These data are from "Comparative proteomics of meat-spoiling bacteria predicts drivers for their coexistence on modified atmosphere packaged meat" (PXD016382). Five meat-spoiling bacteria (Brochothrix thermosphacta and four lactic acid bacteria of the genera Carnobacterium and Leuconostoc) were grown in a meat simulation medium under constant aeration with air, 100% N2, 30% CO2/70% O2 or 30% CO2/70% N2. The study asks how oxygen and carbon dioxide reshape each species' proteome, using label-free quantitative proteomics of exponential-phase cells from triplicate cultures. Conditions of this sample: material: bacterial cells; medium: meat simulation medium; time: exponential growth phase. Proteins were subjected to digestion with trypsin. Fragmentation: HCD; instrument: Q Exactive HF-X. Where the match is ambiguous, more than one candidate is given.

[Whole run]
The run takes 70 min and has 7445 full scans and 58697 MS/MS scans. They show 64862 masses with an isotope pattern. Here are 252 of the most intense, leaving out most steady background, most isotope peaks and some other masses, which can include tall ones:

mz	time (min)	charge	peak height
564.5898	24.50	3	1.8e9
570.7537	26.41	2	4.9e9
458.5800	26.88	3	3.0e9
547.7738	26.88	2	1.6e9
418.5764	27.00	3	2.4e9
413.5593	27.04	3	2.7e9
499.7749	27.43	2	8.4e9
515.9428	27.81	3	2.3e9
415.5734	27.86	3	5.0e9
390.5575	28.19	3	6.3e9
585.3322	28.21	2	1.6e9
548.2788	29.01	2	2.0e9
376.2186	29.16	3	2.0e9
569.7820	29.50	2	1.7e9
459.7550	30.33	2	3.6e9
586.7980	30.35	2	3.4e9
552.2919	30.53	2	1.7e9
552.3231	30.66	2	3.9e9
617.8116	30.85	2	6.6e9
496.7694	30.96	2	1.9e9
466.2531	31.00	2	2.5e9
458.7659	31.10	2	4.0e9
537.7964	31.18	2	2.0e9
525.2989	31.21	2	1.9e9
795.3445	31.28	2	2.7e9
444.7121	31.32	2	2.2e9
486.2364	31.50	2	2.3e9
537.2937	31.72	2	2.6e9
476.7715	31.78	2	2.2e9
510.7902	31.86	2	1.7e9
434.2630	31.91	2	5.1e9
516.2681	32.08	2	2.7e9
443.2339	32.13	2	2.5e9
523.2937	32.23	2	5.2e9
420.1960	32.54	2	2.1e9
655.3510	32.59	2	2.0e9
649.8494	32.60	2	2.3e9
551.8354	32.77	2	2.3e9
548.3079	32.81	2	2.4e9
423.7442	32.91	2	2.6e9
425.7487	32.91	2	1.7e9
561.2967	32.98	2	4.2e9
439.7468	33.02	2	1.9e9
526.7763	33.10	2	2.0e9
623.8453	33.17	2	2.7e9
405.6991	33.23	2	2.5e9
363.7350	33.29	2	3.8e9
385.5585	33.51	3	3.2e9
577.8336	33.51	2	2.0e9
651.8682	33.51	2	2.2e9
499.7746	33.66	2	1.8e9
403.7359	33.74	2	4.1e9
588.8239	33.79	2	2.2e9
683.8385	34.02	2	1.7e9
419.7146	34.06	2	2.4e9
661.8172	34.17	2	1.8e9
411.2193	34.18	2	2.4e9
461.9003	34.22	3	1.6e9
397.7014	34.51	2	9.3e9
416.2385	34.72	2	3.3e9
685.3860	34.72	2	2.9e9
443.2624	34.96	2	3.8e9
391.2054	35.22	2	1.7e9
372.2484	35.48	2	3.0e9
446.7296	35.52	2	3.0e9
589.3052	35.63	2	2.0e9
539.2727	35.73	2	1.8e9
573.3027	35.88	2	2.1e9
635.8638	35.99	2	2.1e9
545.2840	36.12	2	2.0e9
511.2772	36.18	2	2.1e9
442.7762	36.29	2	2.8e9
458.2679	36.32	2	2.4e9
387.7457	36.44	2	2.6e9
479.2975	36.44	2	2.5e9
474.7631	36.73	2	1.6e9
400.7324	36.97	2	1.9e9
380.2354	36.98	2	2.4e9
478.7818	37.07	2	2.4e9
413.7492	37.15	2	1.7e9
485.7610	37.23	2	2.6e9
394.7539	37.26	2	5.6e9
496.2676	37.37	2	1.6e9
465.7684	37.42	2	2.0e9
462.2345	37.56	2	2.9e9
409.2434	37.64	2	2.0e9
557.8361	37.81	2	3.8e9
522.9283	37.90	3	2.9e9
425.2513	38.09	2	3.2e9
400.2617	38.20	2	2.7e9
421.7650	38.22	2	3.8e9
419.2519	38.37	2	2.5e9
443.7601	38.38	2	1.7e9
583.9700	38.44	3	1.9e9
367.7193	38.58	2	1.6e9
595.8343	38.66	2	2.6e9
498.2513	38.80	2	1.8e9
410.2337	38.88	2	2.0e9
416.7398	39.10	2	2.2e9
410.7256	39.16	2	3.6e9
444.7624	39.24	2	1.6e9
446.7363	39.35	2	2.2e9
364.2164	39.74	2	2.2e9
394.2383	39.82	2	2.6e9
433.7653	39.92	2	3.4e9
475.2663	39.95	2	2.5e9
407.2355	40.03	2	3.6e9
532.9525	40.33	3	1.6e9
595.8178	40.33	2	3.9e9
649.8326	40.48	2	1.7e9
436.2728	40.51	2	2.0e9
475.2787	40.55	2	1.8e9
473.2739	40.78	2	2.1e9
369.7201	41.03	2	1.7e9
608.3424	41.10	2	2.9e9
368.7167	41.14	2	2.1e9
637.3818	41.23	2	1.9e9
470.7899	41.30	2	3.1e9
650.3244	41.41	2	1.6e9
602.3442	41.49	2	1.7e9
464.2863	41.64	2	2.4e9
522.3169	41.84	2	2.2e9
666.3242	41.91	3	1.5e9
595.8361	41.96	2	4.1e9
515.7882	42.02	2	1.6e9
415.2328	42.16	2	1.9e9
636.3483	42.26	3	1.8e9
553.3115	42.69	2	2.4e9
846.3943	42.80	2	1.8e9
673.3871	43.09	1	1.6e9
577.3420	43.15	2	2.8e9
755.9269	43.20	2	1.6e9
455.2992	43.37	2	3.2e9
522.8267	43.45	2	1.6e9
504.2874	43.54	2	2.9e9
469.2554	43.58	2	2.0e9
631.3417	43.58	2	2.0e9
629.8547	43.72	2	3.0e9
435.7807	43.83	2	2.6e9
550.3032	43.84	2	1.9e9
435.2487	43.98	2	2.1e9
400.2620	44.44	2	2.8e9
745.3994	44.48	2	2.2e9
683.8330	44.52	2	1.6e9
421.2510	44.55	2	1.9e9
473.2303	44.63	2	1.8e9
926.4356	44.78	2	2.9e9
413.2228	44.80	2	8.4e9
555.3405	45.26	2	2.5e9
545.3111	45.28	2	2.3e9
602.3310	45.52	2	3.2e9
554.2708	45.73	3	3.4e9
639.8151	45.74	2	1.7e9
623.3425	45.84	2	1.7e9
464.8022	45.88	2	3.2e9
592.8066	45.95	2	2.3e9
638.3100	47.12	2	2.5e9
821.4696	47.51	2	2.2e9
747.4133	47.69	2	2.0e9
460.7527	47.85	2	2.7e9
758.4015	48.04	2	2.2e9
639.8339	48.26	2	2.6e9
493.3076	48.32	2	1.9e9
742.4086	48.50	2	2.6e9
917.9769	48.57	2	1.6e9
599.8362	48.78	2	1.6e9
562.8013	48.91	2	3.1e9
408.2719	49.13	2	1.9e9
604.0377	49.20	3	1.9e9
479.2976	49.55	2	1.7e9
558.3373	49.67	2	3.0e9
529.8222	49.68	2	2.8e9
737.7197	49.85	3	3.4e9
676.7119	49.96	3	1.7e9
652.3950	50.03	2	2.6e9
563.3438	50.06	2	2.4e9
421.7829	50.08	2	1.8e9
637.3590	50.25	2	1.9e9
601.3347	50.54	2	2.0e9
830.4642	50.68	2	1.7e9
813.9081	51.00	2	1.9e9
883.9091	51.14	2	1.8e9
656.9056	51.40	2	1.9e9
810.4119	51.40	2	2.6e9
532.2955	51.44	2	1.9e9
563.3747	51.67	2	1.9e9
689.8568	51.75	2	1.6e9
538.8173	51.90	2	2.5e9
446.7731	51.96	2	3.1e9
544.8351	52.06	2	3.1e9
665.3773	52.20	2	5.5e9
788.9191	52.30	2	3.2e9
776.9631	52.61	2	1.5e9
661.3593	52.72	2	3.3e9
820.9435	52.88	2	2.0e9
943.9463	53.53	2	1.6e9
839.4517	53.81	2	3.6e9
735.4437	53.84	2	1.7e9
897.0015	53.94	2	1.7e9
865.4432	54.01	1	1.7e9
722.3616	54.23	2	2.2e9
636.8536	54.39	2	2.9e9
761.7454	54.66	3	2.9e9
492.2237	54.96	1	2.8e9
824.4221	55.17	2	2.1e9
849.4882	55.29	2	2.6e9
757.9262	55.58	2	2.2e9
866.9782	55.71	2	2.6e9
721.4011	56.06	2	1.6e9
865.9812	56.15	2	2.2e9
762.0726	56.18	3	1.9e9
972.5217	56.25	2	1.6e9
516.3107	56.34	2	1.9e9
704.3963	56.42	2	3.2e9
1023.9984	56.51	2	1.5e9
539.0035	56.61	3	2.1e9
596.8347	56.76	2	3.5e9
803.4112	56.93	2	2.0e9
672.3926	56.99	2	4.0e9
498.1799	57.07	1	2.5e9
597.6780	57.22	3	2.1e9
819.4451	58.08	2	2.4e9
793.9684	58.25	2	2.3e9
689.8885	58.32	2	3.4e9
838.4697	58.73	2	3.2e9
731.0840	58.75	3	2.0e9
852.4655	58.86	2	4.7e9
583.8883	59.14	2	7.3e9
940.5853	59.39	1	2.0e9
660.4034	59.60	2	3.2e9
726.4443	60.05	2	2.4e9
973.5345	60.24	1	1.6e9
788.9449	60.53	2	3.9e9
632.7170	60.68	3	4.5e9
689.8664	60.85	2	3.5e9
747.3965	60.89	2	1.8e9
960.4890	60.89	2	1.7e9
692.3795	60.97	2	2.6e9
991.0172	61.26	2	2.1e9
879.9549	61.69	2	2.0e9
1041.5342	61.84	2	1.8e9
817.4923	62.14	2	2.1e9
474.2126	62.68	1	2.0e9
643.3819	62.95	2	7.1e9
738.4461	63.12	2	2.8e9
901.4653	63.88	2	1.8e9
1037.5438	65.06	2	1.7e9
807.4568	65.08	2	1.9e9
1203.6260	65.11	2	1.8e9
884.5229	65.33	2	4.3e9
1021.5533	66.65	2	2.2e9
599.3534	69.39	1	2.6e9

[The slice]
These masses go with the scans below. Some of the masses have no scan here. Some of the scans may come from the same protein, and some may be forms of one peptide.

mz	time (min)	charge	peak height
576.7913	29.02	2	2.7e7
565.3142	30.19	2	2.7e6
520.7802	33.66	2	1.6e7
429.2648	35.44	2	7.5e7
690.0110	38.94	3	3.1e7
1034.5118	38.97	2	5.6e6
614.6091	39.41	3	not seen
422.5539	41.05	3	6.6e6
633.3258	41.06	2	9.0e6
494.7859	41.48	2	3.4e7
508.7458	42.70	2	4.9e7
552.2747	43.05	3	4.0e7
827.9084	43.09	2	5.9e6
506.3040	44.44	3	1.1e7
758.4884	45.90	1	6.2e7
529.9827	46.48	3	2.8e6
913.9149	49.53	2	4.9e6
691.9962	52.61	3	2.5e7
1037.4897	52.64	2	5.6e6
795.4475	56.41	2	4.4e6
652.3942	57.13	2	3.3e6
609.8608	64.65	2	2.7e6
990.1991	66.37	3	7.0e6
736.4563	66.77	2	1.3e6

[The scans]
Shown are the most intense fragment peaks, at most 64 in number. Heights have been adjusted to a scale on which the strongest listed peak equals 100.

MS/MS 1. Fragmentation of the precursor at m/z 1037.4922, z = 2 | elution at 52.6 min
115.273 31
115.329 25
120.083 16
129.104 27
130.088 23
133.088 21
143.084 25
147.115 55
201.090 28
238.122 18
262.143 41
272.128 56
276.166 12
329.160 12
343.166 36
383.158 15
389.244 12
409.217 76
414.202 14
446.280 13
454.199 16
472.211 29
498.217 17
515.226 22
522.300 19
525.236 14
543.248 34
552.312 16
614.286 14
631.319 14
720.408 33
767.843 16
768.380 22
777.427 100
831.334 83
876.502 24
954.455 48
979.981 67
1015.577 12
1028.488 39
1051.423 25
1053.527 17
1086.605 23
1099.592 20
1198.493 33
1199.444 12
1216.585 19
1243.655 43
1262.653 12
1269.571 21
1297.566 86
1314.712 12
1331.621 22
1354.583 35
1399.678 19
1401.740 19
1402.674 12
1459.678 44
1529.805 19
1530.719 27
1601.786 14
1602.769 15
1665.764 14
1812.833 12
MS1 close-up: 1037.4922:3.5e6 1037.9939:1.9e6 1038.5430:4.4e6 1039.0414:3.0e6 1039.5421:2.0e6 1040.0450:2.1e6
Annotation:
- y1, 147.12
- y2, 262.14
- y3, 409.22
- y4, 522.30
- y6, 720.41
- y7, 777.43
- y8, 876.50
- y11, 1243.66
- y19 2+, 979.98
- b3, 329.16
- b5, 515.23
- b9, 831.33
- b11, 1051.42
- b12, 1198.49
- b13, 1297.57
- b14, 1354.58
- b17, 1665.76
- b18, 1812.83
- y1-H2O, 129.10
- y1-NH3, 130.09
- b16-H2O 2+, 767.84
- a13, 1269.57
- precursor-H2O 2+, 1028.49
- immonium F, 120.08
Proposed peptide: DGRGEGSGDGYFVGPTIFDK (confidence 99%)

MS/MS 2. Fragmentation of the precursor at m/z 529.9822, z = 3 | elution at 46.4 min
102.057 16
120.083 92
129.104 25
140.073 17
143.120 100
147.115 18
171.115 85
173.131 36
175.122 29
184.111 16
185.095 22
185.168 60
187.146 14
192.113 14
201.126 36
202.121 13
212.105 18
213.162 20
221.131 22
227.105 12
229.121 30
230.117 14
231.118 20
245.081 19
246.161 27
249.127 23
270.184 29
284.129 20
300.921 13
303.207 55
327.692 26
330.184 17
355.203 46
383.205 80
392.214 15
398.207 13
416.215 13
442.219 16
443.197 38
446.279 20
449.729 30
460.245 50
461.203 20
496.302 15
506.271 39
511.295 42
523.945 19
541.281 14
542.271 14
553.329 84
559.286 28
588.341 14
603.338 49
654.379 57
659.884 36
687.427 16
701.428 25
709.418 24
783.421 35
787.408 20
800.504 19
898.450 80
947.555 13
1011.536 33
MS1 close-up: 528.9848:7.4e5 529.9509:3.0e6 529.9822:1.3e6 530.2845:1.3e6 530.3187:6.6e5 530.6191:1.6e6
Annotation:
- y1, 147.12
- y4, 460.25
- y5, 588.34
- y6, 701.43
- y7, 800.50
- y8, 947.56
- y11 2+, 603.34
- y12 2+, 659.88
- y13 2+, 709.42
- b2, 171.12
- b3, 270.18
- y1-H2O, 129.10
- a2, 143.12
- immonium E, 102.06
- immonium F, 120.08
Proposed peptide: AVVLGNSFVLKPSEK (confidence 99%)

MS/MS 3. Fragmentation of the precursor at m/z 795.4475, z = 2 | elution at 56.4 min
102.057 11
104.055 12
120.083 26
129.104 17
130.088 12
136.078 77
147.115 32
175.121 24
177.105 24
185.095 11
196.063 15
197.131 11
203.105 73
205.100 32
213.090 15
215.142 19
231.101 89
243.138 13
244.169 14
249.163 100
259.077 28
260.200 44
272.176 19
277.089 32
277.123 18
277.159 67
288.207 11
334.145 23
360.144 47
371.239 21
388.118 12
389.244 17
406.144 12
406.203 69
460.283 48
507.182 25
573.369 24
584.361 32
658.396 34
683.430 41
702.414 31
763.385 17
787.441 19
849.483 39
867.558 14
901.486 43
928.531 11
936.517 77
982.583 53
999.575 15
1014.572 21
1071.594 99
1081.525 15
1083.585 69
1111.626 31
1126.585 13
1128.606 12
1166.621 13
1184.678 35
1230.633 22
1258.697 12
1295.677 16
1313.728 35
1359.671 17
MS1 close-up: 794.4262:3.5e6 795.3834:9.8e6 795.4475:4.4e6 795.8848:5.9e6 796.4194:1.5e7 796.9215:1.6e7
Annotation:
- y1, 175.12
- y2, 288.21
- y6, 658.40
- y7, 787.44
- y8, 901.49
- y9, 1014.57
- y10, 1071.59
- y11, 1184.68
- y12, 1313.73
- b2, 277.16
- b3, 406.20
- a2, 249.16
- immonium E, 102.06
- immonium Y, 136.08
Proposed peptide: YIEIGLNEGAELIR (confidence 90%)
Probably co-isolated: TEEM(ox)FSFEIAELK, 2+, precursor 795.38. Ions: y1 147.12, b2 231.10, y2 260.20, b3 360.14, y3 389.24, y4 460.28, b4 507.18, y5 573.37, y6 702.41, y7 849.48, y8 936.52, y9 1083.59, y10 1230.63, y11 1359.67

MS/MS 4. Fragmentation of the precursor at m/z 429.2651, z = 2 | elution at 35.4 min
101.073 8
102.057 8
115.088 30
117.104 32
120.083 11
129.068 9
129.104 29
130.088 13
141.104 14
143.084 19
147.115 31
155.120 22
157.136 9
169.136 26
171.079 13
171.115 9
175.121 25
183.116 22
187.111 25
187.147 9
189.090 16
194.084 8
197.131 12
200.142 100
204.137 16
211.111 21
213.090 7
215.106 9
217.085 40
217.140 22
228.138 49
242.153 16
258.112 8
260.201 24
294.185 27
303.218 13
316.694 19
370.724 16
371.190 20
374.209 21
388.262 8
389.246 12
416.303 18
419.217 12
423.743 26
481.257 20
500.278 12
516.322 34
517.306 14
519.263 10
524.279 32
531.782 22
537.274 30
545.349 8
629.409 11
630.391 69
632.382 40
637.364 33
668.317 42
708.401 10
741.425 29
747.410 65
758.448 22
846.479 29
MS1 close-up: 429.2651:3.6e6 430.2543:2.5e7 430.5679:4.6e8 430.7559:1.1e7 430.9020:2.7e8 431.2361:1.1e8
Annotation:
- y1, 147.12
- y2, 260.20
- y3, 389.25
- y4, 517.31
- y5, 630.39
- y6, 758.45
- b2, 228.14
- y1-H2O, 129.10
- y1-NH3, 130.09
- y4-NH3, 500.28
- y6-NH3, 741.43
- y6-H2O 2+, 370.72
- b2-NH3, 211.11
- a2, 200.14
- immonium Q, 101.07
- immonium E, 102.06
Proposed peptide: VQIQELK (confidence 99%)

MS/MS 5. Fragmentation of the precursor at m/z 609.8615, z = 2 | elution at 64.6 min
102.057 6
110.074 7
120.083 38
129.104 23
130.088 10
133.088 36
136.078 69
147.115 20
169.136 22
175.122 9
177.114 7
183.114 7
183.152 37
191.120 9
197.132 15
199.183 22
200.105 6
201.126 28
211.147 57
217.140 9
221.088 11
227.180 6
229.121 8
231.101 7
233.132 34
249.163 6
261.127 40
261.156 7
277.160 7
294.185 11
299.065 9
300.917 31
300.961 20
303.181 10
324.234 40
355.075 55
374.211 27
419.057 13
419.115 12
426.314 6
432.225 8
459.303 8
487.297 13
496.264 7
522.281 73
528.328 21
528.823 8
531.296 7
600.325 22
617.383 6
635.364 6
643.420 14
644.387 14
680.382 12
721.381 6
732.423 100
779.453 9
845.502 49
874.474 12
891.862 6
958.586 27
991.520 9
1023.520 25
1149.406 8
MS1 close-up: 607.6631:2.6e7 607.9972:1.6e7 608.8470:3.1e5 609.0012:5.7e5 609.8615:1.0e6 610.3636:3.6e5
Annotation:
- y1, 147.12
- y2, 294.19
- y4, 522.28
- y5, 635.36
- y6, 732.42
- y7, 845.50
- y8, 958.59
- y9 2+, 528.33
- b2, 261.13
- b3, 374.21
- b4, 487.30
- y1-H2O, 129.10
- y1-NH3, 130.09
- y2-NH3, 277.16
- a2, 233.13
- a4, 459.30
- internal-PI-CO, 183.15
- internal-IL-CO, 199.18
- internal-PI, 211.15
- internal-IL, 227.18
- internal-PIL, 324.23
- immonium F, 120.08
- immonium Y, 136.08
Proposed peptide: YPILPLPMFK (confidence 99%)

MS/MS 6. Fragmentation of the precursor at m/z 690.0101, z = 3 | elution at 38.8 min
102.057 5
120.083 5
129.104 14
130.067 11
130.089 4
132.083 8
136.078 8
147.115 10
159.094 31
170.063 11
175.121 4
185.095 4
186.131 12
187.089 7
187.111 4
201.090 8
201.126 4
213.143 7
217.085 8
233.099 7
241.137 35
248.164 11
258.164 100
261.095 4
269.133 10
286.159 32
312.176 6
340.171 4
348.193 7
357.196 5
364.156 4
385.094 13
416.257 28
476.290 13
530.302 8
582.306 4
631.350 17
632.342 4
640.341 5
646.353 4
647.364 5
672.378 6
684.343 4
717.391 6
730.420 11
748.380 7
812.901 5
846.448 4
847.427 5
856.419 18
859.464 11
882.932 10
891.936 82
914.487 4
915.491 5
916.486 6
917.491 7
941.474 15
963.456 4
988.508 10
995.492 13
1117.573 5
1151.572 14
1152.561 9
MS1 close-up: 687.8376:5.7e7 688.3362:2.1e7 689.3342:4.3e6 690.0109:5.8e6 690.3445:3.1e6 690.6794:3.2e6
Annotation:
- y1, 147.12
- y2, 248.16
- y4, 416.26
- y5, 530.30
- y6, 631.35
- y7, 730.42
- y8, 859.46
- y9, 988.51
- y10, 1151.57
- y11 2+, 640.34
- y13 2+, 748.38
- y14 2+, 812.90
- y15 2+, 856.42
- y16 2+, 891.94
- y17 2+, 941.47
- b2, 286.16
- b3, 357.20
- y1-H2O, 129.10
- y1-NH3, 130.09
- y16-H2O 2+, 882.93
- a2, 258.16
- internal-VT, 201.13
- internal-SE, 217.09
- immonium E, 102.06
- immonium Y, 136.08
- immonium W, 159.09
Proposed peptide: WVASETDKYEEVTNPATK (confidence 99%)

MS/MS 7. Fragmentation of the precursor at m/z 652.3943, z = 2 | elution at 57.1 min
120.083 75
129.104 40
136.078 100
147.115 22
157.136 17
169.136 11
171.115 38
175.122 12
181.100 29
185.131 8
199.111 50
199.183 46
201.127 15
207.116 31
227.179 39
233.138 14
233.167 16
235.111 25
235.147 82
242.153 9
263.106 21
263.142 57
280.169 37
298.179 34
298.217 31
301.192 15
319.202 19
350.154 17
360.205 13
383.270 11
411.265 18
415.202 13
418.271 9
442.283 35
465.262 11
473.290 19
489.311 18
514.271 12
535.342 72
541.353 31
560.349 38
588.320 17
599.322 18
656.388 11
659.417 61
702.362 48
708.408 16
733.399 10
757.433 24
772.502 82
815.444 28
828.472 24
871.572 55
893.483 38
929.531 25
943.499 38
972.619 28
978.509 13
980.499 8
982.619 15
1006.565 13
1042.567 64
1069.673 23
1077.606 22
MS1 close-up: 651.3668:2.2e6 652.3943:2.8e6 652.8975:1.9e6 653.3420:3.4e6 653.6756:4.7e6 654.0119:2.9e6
Annotation:
- y1, 147.12
- y3, 319.20
- y4, 418.27
- y5, 489.31
- y6, 560.35
- y7, 659.42
- y8, 772.50
- y9, 871.57
- y10, 972.62
- y11, 1069.67
- y11 2+, 535.34
- b2, 235.11
- y1-H2O, 129.10
- y2-NH3, 201.13
- y3-H2O, 301.19
- b4-H2O, 415.20
- b5-H2O, 514.27
- a2, 207.12
- internal-VAA, 242.15
- internal-PTV-H2O, 280.17
- internal-PTV, 298.18
- internal-VIVA, 383.27
- internal-PTVI, 411.27
- immonium F, 120.08
Proposed peptide: FSPTVIVAAVTAK (confidence 99%)

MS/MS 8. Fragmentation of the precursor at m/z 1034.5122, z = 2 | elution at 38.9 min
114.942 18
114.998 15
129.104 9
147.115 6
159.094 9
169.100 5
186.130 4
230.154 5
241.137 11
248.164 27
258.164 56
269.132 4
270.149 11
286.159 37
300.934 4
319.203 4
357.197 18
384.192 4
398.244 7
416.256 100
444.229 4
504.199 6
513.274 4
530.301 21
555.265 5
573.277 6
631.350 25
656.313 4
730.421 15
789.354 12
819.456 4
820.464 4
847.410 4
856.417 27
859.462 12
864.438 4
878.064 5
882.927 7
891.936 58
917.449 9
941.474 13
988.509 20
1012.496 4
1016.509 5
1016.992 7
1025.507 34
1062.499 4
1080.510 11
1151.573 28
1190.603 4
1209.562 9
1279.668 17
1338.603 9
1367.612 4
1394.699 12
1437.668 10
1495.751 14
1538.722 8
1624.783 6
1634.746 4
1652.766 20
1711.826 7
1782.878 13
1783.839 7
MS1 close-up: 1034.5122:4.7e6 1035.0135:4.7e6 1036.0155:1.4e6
Same neutral mass as scan 6, in a different charge state and at about the same time. Recurring here: scan 6's y6, y7, y8, y9, y10, y15 2+, y16 2+ and y17 2+.
Annotation:
- y1, 147.12
- y2, 248.16
- y3, 319.20
- y4, 416.26
- y5, 530.30
- y6, 631.35
- y7, 730.42
- y8, 859.46
- y9, 988.51
- y10, 1151.57
- y11, 1279.67
- y12, 1394.70
- y13, 1495.75
- y14, 1624.78
- y15, 1711.83
- y15 2+, 856.42
- y16, 1782.88
- y16 2+, 891.94
- y17 2+, 941.47
- b2, 286.16
- b3, 357.20
- b4, 444.23
- b5, 573.28
- b7, 789.35
- b8, 917.45
- b9, 1080.51
- b10, 1209.56
- b11, 1338.60
- b12, 1437.67
- b13, 1538.72
- b14, 1652.77
- y1-H2O, 129.10
- y2-H2O, 230.15
- y4-H2O, 398.24
- y5-NH3, 513.27
- y15-H2O 2+, 847.41
- y16-H2O 2+, 882.93
- b5-H2O, 555.27
- b6-H2O, 656.31
- b9-H2O, 1062.50
- b14-H2O, 1634.75
- a2, 258.16
- precursor-H2O 2+, 1025.51
- internal-PA, 169.10
- internal-PAT, 270.15
- internal-TNPA, 384.19
- immonium W, 159.09
Proposed peptide: WVASETDKYEEVTNPATK (confidence 99%)

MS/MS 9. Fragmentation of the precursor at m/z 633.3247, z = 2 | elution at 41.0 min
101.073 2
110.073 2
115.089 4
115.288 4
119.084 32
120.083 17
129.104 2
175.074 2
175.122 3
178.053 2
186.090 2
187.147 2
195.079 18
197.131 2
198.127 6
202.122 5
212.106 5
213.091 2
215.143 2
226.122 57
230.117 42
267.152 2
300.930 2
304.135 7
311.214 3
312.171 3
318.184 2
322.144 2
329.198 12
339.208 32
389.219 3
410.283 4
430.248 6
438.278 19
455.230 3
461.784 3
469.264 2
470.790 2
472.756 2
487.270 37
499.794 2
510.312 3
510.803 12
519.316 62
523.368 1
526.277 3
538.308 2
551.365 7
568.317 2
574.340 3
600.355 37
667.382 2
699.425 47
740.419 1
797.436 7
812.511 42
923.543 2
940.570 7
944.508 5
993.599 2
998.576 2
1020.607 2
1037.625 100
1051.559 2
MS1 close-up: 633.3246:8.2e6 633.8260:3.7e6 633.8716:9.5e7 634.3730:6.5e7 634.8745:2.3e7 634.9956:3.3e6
Annotation:
- y3, 318.18
- y4, 389.22
- y5, 526.28
- y7, 740.42
- y8, 797.44
- y9, 944.51
- y9 2+, 472.76
- b2, 175.07
- b3, 322.14
- y1-H2O, 129.10
- b3-H2O, 304.14
- immonium H, 110.07
- immonium F, 120.08
Proposed peptide: SSFFGTLHANGK (confidence 90%)
Probably co-isolated: TQPQIVIGTPGR, 2+, precursor 633.87. Ions: y1 175.12, b2 230.12, y3 329.20, y4 430.25, b4 455.23, y5 487.27, b5 568.32, y6 600.36, b6 667.38, y7 699.43, y8 812.51, y9 940.57, y10 1037.63

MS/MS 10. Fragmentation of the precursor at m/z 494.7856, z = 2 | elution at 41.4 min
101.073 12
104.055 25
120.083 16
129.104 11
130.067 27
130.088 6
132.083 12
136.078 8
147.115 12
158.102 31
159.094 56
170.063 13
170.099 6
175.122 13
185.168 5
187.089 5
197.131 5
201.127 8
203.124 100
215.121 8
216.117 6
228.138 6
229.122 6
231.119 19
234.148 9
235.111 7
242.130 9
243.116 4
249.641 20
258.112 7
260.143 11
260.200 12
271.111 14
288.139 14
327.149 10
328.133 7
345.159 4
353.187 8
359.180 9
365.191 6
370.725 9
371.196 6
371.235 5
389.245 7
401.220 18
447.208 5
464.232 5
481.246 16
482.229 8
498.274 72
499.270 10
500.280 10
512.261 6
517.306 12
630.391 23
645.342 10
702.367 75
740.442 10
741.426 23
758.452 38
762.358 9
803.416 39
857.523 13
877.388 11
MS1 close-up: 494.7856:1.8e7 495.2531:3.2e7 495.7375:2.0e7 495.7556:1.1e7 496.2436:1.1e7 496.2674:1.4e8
Compared with scan 4, this peptide measures about 131.04 Da heavier. The peaks in common include scan 4's y1, y2, y3, y4, y5 and y6. Moved by the same mass: scan 4's b2 to 359.18 (b3 here).
Annotation:
- y1, 147.12
- y2, 260.20
- y3, 389.25
- y4, 517.31
- y5, 630.39
- y6, 758.45
- y7, 857.52
- b2, 231.12
- b3, 359.18
- y1-H2O, 129.10
- y1-NH3, 130.09
- y3-H2O, 371.24
- y4-NH3, 500.28
- y6-H2O, 740.44
- y6-NH3, 741.43
- y6-H2O 2+, 370.73
- a2, 203.12
- internal-IQE-H2O, 353.19
- internal-IQE, 371.20
- immonium Q, 101.07
- immonium M, 104.06
Proposed peptide: MVQIQELK (confidence 99%)
Probably co-isolated: WTGFPPER, 2+, precursor 495.25. Ions: y1 175.12, b2 288.14, b3 345.16, y3 401.22, y4 498.27, y5 645.34, y6 702.37, y7 803.42

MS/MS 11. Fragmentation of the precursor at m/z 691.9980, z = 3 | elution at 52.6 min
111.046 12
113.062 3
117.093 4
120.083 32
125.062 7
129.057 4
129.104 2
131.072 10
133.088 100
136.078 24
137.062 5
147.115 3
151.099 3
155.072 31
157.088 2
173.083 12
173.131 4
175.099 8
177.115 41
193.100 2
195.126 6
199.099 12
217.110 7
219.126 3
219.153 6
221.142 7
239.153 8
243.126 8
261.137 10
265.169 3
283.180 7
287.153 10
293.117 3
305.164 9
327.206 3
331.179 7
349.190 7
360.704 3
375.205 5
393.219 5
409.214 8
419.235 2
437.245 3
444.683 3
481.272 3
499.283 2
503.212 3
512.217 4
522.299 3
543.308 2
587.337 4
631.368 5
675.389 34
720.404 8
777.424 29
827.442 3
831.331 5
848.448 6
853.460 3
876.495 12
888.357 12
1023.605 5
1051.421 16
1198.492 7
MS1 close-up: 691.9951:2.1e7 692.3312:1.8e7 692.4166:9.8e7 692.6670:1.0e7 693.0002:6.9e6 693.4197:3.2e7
The same neutral mass as scan 1, in a different charge state and at about the same time. Shared peaks include that scan's b11, b12, y1, y3, y4, y6, y7 and y8.
Annotation:
- y1, 147.12
- y3, 409.21
- y4, 522.30
- y6, 720.40
- y6 2+, 360.70
- y7, 777.42
- y8, 876.50
- b9, 831.33
- b10, 888.36
- b10 2+, 444.68
- b11, 1051.42
- b12, 1198.49
- y1-H2O, 129.10
- immonium F, 120.08
- immonium Y, 136.08
Proposed peptide: DGRGEGSGDGYFVGPTIFDK (confidence 90%)

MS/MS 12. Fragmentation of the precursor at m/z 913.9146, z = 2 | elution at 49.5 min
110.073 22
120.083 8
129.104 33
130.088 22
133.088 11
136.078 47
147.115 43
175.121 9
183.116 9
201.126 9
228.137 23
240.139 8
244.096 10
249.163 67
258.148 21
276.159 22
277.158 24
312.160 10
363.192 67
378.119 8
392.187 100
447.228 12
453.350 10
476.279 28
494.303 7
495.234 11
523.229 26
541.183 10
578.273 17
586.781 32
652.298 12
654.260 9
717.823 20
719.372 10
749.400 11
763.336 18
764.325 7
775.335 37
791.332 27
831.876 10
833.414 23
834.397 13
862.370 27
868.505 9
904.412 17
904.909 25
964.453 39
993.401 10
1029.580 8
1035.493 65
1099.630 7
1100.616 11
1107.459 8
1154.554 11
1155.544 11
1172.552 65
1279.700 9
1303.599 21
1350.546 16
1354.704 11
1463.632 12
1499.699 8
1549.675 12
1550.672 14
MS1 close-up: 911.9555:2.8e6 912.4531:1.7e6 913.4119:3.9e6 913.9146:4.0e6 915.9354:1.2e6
Annotation:
- y1, 147.12
- y2, 276.16
- y3, 363.19
- y4, 476.28
- y6, 719.37
- y7, 833.41
- y8, 964.45
- y9, 1035.49
- y10, 1172.55
- y10 2+, 586.78
- y11, 1303.60
- y11 2+, 652.30
- y12 2+, 717.82
- y13, 1549.68
- y13 2+, 775.34
- y14 2+, 831.88
- b2, 277.16
- b3, 392.19
- b4, 523.23
- b6, 791.33
- b7, 862.37
- b9, 1107.46
- b11, 1350.55
- b12, 1463.63
- b13, 1550.67
- y1-H2O, 129.10
- y1-NH3, 130.09
- y2-H2O, 258.15
- y10-NH3 2+, 578.27
- a2, 249.16
- a4, 495.23
- a6, 763.34
- precursor-H2O 2+, 904.41
- internal-LS-H2O, 183.12
- internal-LS, 201.13
- internal-NE, 244.10
- internal-DMM, 378.12
- immonium H, 110.07
- immonium Y, 136.08
- precursor-H2O 2+ M+1, 904.91
Proposed peptide: YIDMMHAMNNELSEK at M+1 (confidence 99%)

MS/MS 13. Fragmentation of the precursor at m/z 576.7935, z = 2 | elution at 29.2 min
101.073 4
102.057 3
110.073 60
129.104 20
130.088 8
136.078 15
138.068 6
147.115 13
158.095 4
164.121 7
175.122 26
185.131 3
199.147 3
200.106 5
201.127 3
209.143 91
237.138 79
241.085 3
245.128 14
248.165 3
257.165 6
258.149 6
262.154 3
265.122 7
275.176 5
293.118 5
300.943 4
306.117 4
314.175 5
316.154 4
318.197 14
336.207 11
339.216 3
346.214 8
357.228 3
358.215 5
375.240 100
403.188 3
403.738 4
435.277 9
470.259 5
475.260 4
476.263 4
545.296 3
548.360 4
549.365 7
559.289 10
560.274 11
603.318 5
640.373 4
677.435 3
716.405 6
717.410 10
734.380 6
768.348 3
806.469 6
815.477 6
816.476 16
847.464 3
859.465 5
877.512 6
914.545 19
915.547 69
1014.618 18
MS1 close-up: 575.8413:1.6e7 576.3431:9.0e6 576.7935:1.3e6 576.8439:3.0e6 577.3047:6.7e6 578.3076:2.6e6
Annotation:
- y1, 147.12
- y2, 275.18
- y3, 346.21
- b2, 201.13
- b3, 316.15
- y1-H2O, 129.10
- y1-NH3, 130.09
- y2-H2O, 257.17
- y2-NH3, 258.15
- immonium Q, 101.07
- immonium E, 102.06
Proposed peptide: TVDFTENAQK (confidence 30%)

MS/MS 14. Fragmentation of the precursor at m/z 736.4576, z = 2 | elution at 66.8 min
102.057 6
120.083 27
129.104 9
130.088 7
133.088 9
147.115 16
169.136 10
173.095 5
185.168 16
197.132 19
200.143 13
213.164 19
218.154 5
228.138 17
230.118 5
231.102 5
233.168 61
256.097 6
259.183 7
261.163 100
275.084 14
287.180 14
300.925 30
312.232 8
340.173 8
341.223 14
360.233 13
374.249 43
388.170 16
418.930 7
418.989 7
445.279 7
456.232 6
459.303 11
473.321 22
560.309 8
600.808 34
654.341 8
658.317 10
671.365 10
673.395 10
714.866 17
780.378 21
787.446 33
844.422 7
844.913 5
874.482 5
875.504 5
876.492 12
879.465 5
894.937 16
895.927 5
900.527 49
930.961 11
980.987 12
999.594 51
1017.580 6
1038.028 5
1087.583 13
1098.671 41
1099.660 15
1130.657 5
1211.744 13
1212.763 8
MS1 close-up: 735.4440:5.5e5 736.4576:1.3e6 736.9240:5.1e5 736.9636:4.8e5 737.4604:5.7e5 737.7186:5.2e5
Annotation:
- y1, 147.12
- y2, 218.15
- y4, 445.28
- y5, 560.31
- y6, 673.40
- y7, 787.45
- y8, 900.53
- y9, 999.59
- y10, 1098.67
- y11, 1211.74
- b2, 261.16
- b3, 374.25
- b4, 473.32
- y1-H2O, 129.10
- y1-NH3, 130.09
- y2-H2O, 200.14
- a2, 233.17
- internal-IV-CO, 185.17
- internal-IV, 213.16
- internal-LN, 228.14
- internal-IVV, 312.23
- internal-LNL, 341.22
- internal-FIV, 360.23
- internal-FIVV, 459.30
- immonium F, 120.08
Proposed peptide: LFIVVLNLDNLAK (confidence 99%)

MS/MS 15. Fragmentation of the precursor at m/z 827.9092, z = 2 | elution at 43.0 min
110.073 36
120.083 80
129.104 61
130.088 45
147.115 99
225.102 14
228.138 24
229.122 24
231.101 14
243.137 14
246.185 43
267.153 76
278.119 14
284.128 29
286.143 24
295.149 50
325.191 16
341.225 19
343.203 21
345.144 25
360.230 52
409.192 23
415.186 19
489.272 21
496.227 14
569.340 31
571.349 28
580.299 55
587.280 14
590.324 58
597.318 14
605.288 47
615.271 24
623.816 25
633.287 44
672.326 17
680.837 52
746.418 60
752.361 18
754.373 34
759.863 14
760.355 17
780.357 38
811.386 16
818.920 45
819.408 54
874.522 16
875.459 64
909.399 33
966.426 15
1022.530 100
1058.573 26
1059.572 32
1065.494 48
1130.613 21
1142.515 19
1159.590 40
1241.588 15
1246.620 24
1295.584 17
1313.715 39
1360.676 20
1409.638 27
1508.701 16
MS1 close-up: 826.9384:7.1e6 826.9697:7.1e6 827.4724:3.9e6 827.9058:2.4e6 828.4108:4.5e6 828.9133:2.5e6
Annotation:
- y1, 147.12
- y2, 246.19
- y3, 360.23
- y4, 489.27
- y5, 590.32
- y7, 746.42
- y8, 875.46
- y9, 1022.53
- y10, 1159.59
- y10 2+, 580.30
- y11, 1246.62
- y11 2+, 623.82
- y12, 1360.68
- y12 2+, 680.84
- y13 2+, 754.37
- b2, 295.15
- b3, 409.19
- b4, 496.23
- b5, 633.29
- b6, 780.36
- b7, 909.40
- b8, 966.43
- b9, 1065.49
- b11, 1295.58
- b12, 1409.64
- b13, 1508.70
- y1-H2O, 129.10
- y1-NH3, 130.09
- y3-NH3, 343.20
- y12-NH3 2+, 672.33
- b5-H2O, 615.27
- a2, 267.15
- a5, 605.29
- a6, 752.36
- internal-SH, 225.10
- internal-TE, 231.10
- internal-EGV, 286.14
- internal-TEN, 345.14
- immonium H, 110.07
- immonium F, 120.08
Proposed peptide: FFNSHFEGVTENVK (confidence 99%)

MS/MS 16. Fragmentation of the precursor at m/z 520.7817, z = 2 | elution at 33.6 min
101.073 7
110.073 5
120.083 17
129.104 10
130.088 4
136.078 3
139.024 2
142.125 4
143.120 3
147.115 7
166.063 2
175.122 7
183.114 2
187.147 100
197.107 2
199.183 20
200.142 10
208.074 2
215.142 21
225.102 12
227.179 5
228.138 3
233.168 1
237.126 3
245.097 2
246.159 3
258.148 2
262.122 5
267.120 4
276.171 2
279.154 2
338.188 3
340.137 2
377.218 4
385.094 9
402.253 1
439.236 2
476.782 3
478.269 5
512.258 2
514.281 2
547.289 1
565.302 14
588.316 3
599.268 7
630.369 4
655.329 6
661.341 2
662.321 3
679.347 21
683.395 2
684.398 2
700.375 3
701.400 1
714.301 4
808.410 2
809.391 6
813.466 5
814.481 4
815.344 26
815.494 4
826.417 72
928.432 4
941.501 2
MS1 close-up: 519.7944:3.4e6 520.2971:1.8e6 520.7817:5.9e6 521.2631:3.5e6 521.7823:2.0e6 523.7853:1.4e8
Annotation:
- y1, 175.12
- y2, 276.17
- y3, 377.22
- y4, 478.27
- y5, 565.30
- y6, 679.35
- y7, 826.42
- b2, 215.14
- y5-H2O, 547.29
- y6-H2O, 661.34
- y6-NH3, 662.32
- y7-H2O, 808.41
- y7-NH3, 809.39
- a2, 187.15
- internal-FN, 262.12
- immonium F, 120.08
Proposed peptide: TIFNSTTTR (confidence 99%)

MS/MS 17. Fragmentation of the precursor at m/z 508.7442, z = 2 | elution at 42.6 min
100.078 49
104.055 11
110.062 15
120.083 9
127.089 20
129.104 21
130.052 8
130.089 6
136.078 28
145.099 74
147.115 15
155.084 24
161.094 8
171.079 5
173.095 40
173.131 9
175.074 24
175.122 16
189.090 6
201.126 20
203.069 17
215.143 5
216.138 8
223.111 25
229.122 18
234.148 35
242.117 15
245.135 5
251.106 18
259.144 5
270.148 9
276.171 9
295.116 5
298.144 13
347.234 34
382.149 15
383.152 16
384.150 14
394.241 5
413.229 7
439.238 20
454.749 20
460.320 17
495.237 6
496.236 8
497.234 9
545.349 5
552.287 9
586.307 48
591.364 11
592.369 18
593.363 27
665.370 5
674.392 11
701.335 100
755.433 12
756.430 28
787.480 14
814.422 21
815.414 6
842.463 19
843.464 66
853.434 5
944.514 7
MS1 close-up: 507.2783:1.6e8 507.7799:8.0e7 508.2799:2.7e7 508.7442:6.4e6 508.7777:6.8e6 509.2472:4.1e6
Annotation:
- y1, 175.12
- y2, 276.17
- y3, 439.24
- y4, 586.31
- y5, 701.34
- y6, 814.42
- b2, 203.07
- y2-NH3, 259.14
- b3-H2O, 298.14
- a2, 175.07
- immonium F, 120.08
- immonium Y, 136.08
Proposed peptide: DSIDFYTR (confidence 99%)

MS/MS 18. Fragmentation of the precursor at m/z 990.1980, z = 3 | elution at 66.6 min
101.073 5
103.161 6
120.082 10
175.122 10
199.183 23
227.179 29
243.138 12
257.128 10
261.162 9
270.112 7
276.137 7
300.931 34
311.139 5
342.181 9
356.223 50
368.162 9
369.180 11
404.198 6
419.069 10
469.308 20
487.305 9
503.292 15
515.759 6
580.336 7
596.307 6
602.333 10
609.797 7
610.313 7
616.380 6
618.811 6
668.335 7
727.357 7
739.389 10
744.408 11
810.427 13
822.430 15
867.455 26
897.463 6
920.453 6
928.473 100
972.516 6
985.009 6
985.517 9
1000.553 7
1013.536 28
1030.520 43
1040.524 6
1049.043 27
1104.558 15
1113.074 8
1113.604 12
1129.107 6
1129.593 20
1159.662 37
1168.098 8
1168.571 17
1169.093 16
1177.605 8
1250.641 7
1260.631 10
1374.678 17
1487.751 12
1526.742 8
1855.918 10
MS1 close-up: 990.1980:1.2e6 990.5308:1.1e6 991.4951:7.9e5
Annotation:
- y1, 175.12
- y4, 487.31
- y5, 602.33
- y6, 739.39
- y7, 810.43
- y8, 867.46
- y9, 1030.52
- y9 2+, 515.76
- y10, 1129.59
- y11, 1260.63
- y12, 1374.68
- y13, 1487.75
- y15 2+, 822.43
- y17, 1855.92
- y17 2+, 928.47
- y18 2+, 985.01
- y19 2+, 1013.54
- y20 2+, 1049.04
- y21 2+, 1113.07
- y23 2+, 1250.64
- b2, 227.18
- b3, 356.22
- b4, 469.31
- b5, 616.38
- b9, 1000.55
- y20-NH3 2+, 1040.52
- y21-NH3 2+, 1104.56
- y22-H2O 2+, 1168.10
- a2, 199.18
- internal-IE, 243.14
- internal-QQ, 257.13
- internal-LF, 261.16
- internal-PDG, 270.11
- internal-FQ, 276.14
- internal-PDGV, 369.18
- internal-FQQ, 404.20
- internal-IELF, 503.29
- internal-PDGVLN, 596.31
- immonium Q, 101.07
- immonium F, 120.08
- y18 2+ M+1, 985.52
Proposed peptide: LIELFQQAGLPDGVLNMVYGAHDVVNR (confidence 99%)

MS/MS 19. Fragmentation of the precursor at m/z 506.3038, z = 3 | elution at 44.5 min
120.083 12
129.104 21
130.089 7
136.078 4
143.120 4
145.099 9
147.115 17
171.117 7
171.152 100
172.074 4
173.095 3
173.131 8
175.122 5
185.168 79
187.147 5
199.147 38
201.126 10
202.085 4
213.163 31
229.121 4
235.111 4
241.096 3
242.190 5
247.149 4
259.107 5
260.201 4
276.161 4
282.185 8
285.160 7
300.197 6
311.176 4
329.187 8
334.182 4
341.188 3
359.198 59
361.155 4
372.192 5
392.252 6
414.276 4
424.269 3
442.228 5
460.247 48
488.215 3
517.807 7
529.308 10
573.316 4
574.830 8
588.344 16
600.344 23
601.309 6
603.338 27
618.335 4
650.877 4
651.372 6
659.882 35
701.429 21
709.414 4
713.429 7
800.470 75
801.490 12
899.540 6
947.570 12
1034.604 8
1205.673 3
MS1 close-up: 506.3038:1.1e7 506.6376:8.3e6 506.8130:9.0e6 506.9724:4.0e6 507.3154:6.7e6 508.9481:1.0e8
Against scan 2, this peptide measures about 71.04 Da lighter. Recurring here: scan 2's y1, y4, y5, y6, y8, y11 2+, y12 2+ and y13 2+. Shifted by that mass: scan 2's b3 to 199.15 (b2 here).
Annotation:
- y1, 147.12
- y2, 276.16
- y4, 460.25
- y5, 588.34
- y6, 701.43
- y8, 947.57
- y9, 1034.60
- y9 2+, 517.81
- y10 2+, 574.83
- y11, 1205.67
- y11 2+, 603.34
- y12 2+, 659.88
- y13 2+, 709.41
- b2, 199.15
- y1-H2O, 129.10
- y1-NH3, 130.09
- y3-H2O 2+, 173.10
- y12-H2O 2+, 650.88
- y12-NH3 2+, 651.37
- a2, 171.15
- internal-LG-CO, 143.12
- internal-LG, 171.12
- internal-GN, 172.07
- internal-VL-CO, 185.17
- internal-NS, 202.09
- internal-VL, 213.16
- internal-SF, 235.11
- internal-GNS-H2O, 241.10
- internal-LK, 242.19
- internal-FV, 247.15
- internal-GNS, 259.11
- internal-LGN, 285.16
- internal-SFV, 334.18
- internal-LGNS, 372.19
- immonium F, 120.08
Proposed peptide: VVLGNSFVLKPSEK (confidence 99%)

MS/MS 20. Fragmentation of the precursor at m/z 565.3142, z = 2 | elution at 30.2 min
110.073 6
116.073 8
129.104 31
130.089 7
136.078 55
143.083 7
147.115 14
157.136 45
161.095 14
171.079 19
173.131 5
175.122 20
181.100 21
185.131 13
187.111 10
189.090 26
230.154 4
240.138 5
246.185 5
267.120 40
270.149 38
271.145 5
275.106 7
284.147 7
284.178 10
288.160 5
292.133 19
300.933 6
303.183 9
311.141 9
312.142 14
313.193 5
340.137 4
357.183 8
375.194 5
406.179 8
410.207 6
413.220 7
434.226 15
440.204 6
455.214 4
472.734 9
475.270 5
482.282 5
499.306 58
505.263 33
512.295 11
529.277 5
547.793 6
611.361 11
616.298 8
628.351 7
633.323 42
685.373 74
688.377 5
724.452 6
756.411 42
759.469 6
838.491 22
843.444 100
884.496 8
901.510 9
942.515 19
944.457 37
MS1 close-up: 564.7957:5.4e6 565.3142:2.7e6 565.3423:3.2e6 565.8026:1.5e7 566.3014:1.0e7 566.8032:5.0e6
Annotation:
- y1, 147.12
- y2, 284.18
- y3, 413.22
- y4, 512.30
- y5, 611.36
- y6, 724.45
- y7, 838.49
- b2, 292.13
- b3, 406.18
- y1-H2O, 129.10
- y1-NH3, 130.09
- y8-NH3 2+, 475.27
- b2-NH3, 275.11
- immonium H, 110.07
- immonium Y, 136.08
Proposed peptide: YQNLVVEHK (confidence 90%)

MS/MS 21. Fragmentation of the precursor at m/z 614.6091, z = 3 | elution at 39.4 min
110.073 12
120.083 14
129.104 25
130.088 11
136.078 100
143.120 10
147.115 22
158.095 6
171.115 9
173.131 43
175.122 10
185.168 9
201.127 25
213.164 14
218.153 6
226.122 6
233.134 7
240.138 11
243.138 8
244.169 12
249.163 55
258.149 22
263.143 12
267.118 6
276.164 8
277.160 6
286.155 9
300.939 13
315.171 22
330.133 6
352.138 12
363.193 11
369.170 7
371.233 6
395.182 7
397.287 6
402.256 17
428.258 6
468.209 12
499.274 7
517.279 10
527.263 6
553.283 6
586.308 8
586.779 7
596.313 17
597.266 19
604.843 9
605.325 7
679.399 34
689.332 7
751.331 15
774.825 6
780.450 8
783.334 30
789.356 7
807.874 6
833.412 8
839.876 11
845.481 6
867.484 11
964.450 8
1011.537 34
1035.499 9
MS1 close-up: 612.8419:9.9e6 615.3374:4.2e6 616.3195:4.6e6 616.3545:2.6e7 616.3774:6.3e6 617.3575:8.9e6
Annotation:
- y1, 147.12
- y3, 363.19
- y5, 605.33
- y7, 833.41
- y8, 964.45
- y9, 1035.50
- y10 2+, 586.78
- y13 2+, 783.33
- y14 2+, 839.88
- b2, 277.16
- y1-H2O, 129.10
- y1-NH3, 130.09
- y2-H2O, 258.15
- y13-CH4SO 2+, 751.33
- y14-CH4SO 2+, 807.87
- b13-H2O 2+, 774.83
- a2, 249.16
- immonium H, 110.07
- immonium Y, 136.08
Proposed peptide: YIDM(ox)MHAMNNELSEK (confidence 55%); alternatively YIDMM(ox)HAMNNELSEK (confidence 40%)
These differ only in where the modification sits.

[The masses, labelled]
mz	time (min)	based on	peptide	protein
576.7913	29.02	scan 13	TVDFTENAQK (only a guess)	Putative chaperone involved in Fe-S cluster assembly (A0A2X0S2B7), if the peptide is right
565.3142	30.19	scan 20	YQNLVVEHK	mmsA
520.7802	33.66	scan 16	TIFNSTTTR	MFS transporter (A0A1D2LY88)
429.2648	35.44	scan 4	VQIQELK	mmsA
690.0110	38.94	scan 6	WVASETDKYEEVTNPATK	mmsA
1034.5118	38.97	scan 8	WVASETDKYEEVTNPATK	mmsA
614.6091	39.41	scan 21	YIDM(ox)MHAMNNELSEK (site uncertain)	DegV family protein (A0A1D2KZS7)
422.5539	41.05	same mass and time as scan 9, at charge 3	SSFFGTLHANGK	mmsA
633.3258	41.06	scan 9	SSFFGTLHANGK	mmsA
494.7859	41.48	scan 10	MVQIQELK	mmsA
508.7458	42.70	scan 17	DSIDFYTR	mmsA
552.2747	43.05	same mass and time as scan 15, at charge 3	FFNSHFEGVTENVK	DegV family protein (A0A1D2KZS7)
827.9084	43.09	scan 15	FFNSHFEGVTENVK	DegV family protein (A0A1D2KZS7)
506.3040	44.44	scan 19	VVLGNSFVLKPSEK	mmsA
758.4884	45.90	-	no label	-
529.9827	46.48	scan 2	AVVLGNSFVLKPSEK	mmsA
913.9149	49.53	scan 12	YIDMMHAMNNELSEK at M+1	DegV family protein (A0A1D2KZS7)
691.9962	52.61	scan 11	DGRGEGSGDGYFVGPTIFDK	mmsA
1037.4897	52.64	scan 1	DGRGEGSGDGYFVGPTIFDK	mmsA
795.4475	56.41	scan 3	YIEIGLNEGAELIR	mmsA
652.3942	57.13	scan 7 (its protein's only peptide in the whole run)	FSPTVIVAAVTAK	ndoA (rests on one peptide)
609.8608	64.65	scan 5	YPILPLPMFK	MFS transporter (A0A1D2LY88)
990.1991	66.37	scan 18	LIELFQQAGLPDGVLNMVYGAHDVVNR	mmsA
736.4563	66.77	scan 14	LFIVVLNLDNLAK	DegV family protein (A0A1D2KZS7)

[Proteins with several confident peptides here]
- Scans 1, 2, 3, 4, 6, 8, 9, 10, 11, 17, 18, 19 and 20: 11 peptides of Malonate-semialdehyde dehydrogenase (mmsA, A0A1D2LHN9). These scans cover residues 1-8, 15-32, 75-83, 166-180, 188-214, 338-371 and 454-473 of its 486 residues.
- Scans 5 and 16: 2 peptides of MFS transporter (CNY62_03020, A0A1D2LY88). These scans cover residues 255-264 and 416-424 of its 493 residues.
- Scans 12, 14, 15 and 21: 3 peptides of DegV family protein (CNY62_10915, A0A1D2KZS7). These scans cover residues 156-168 and 211-239 of its 279 residues.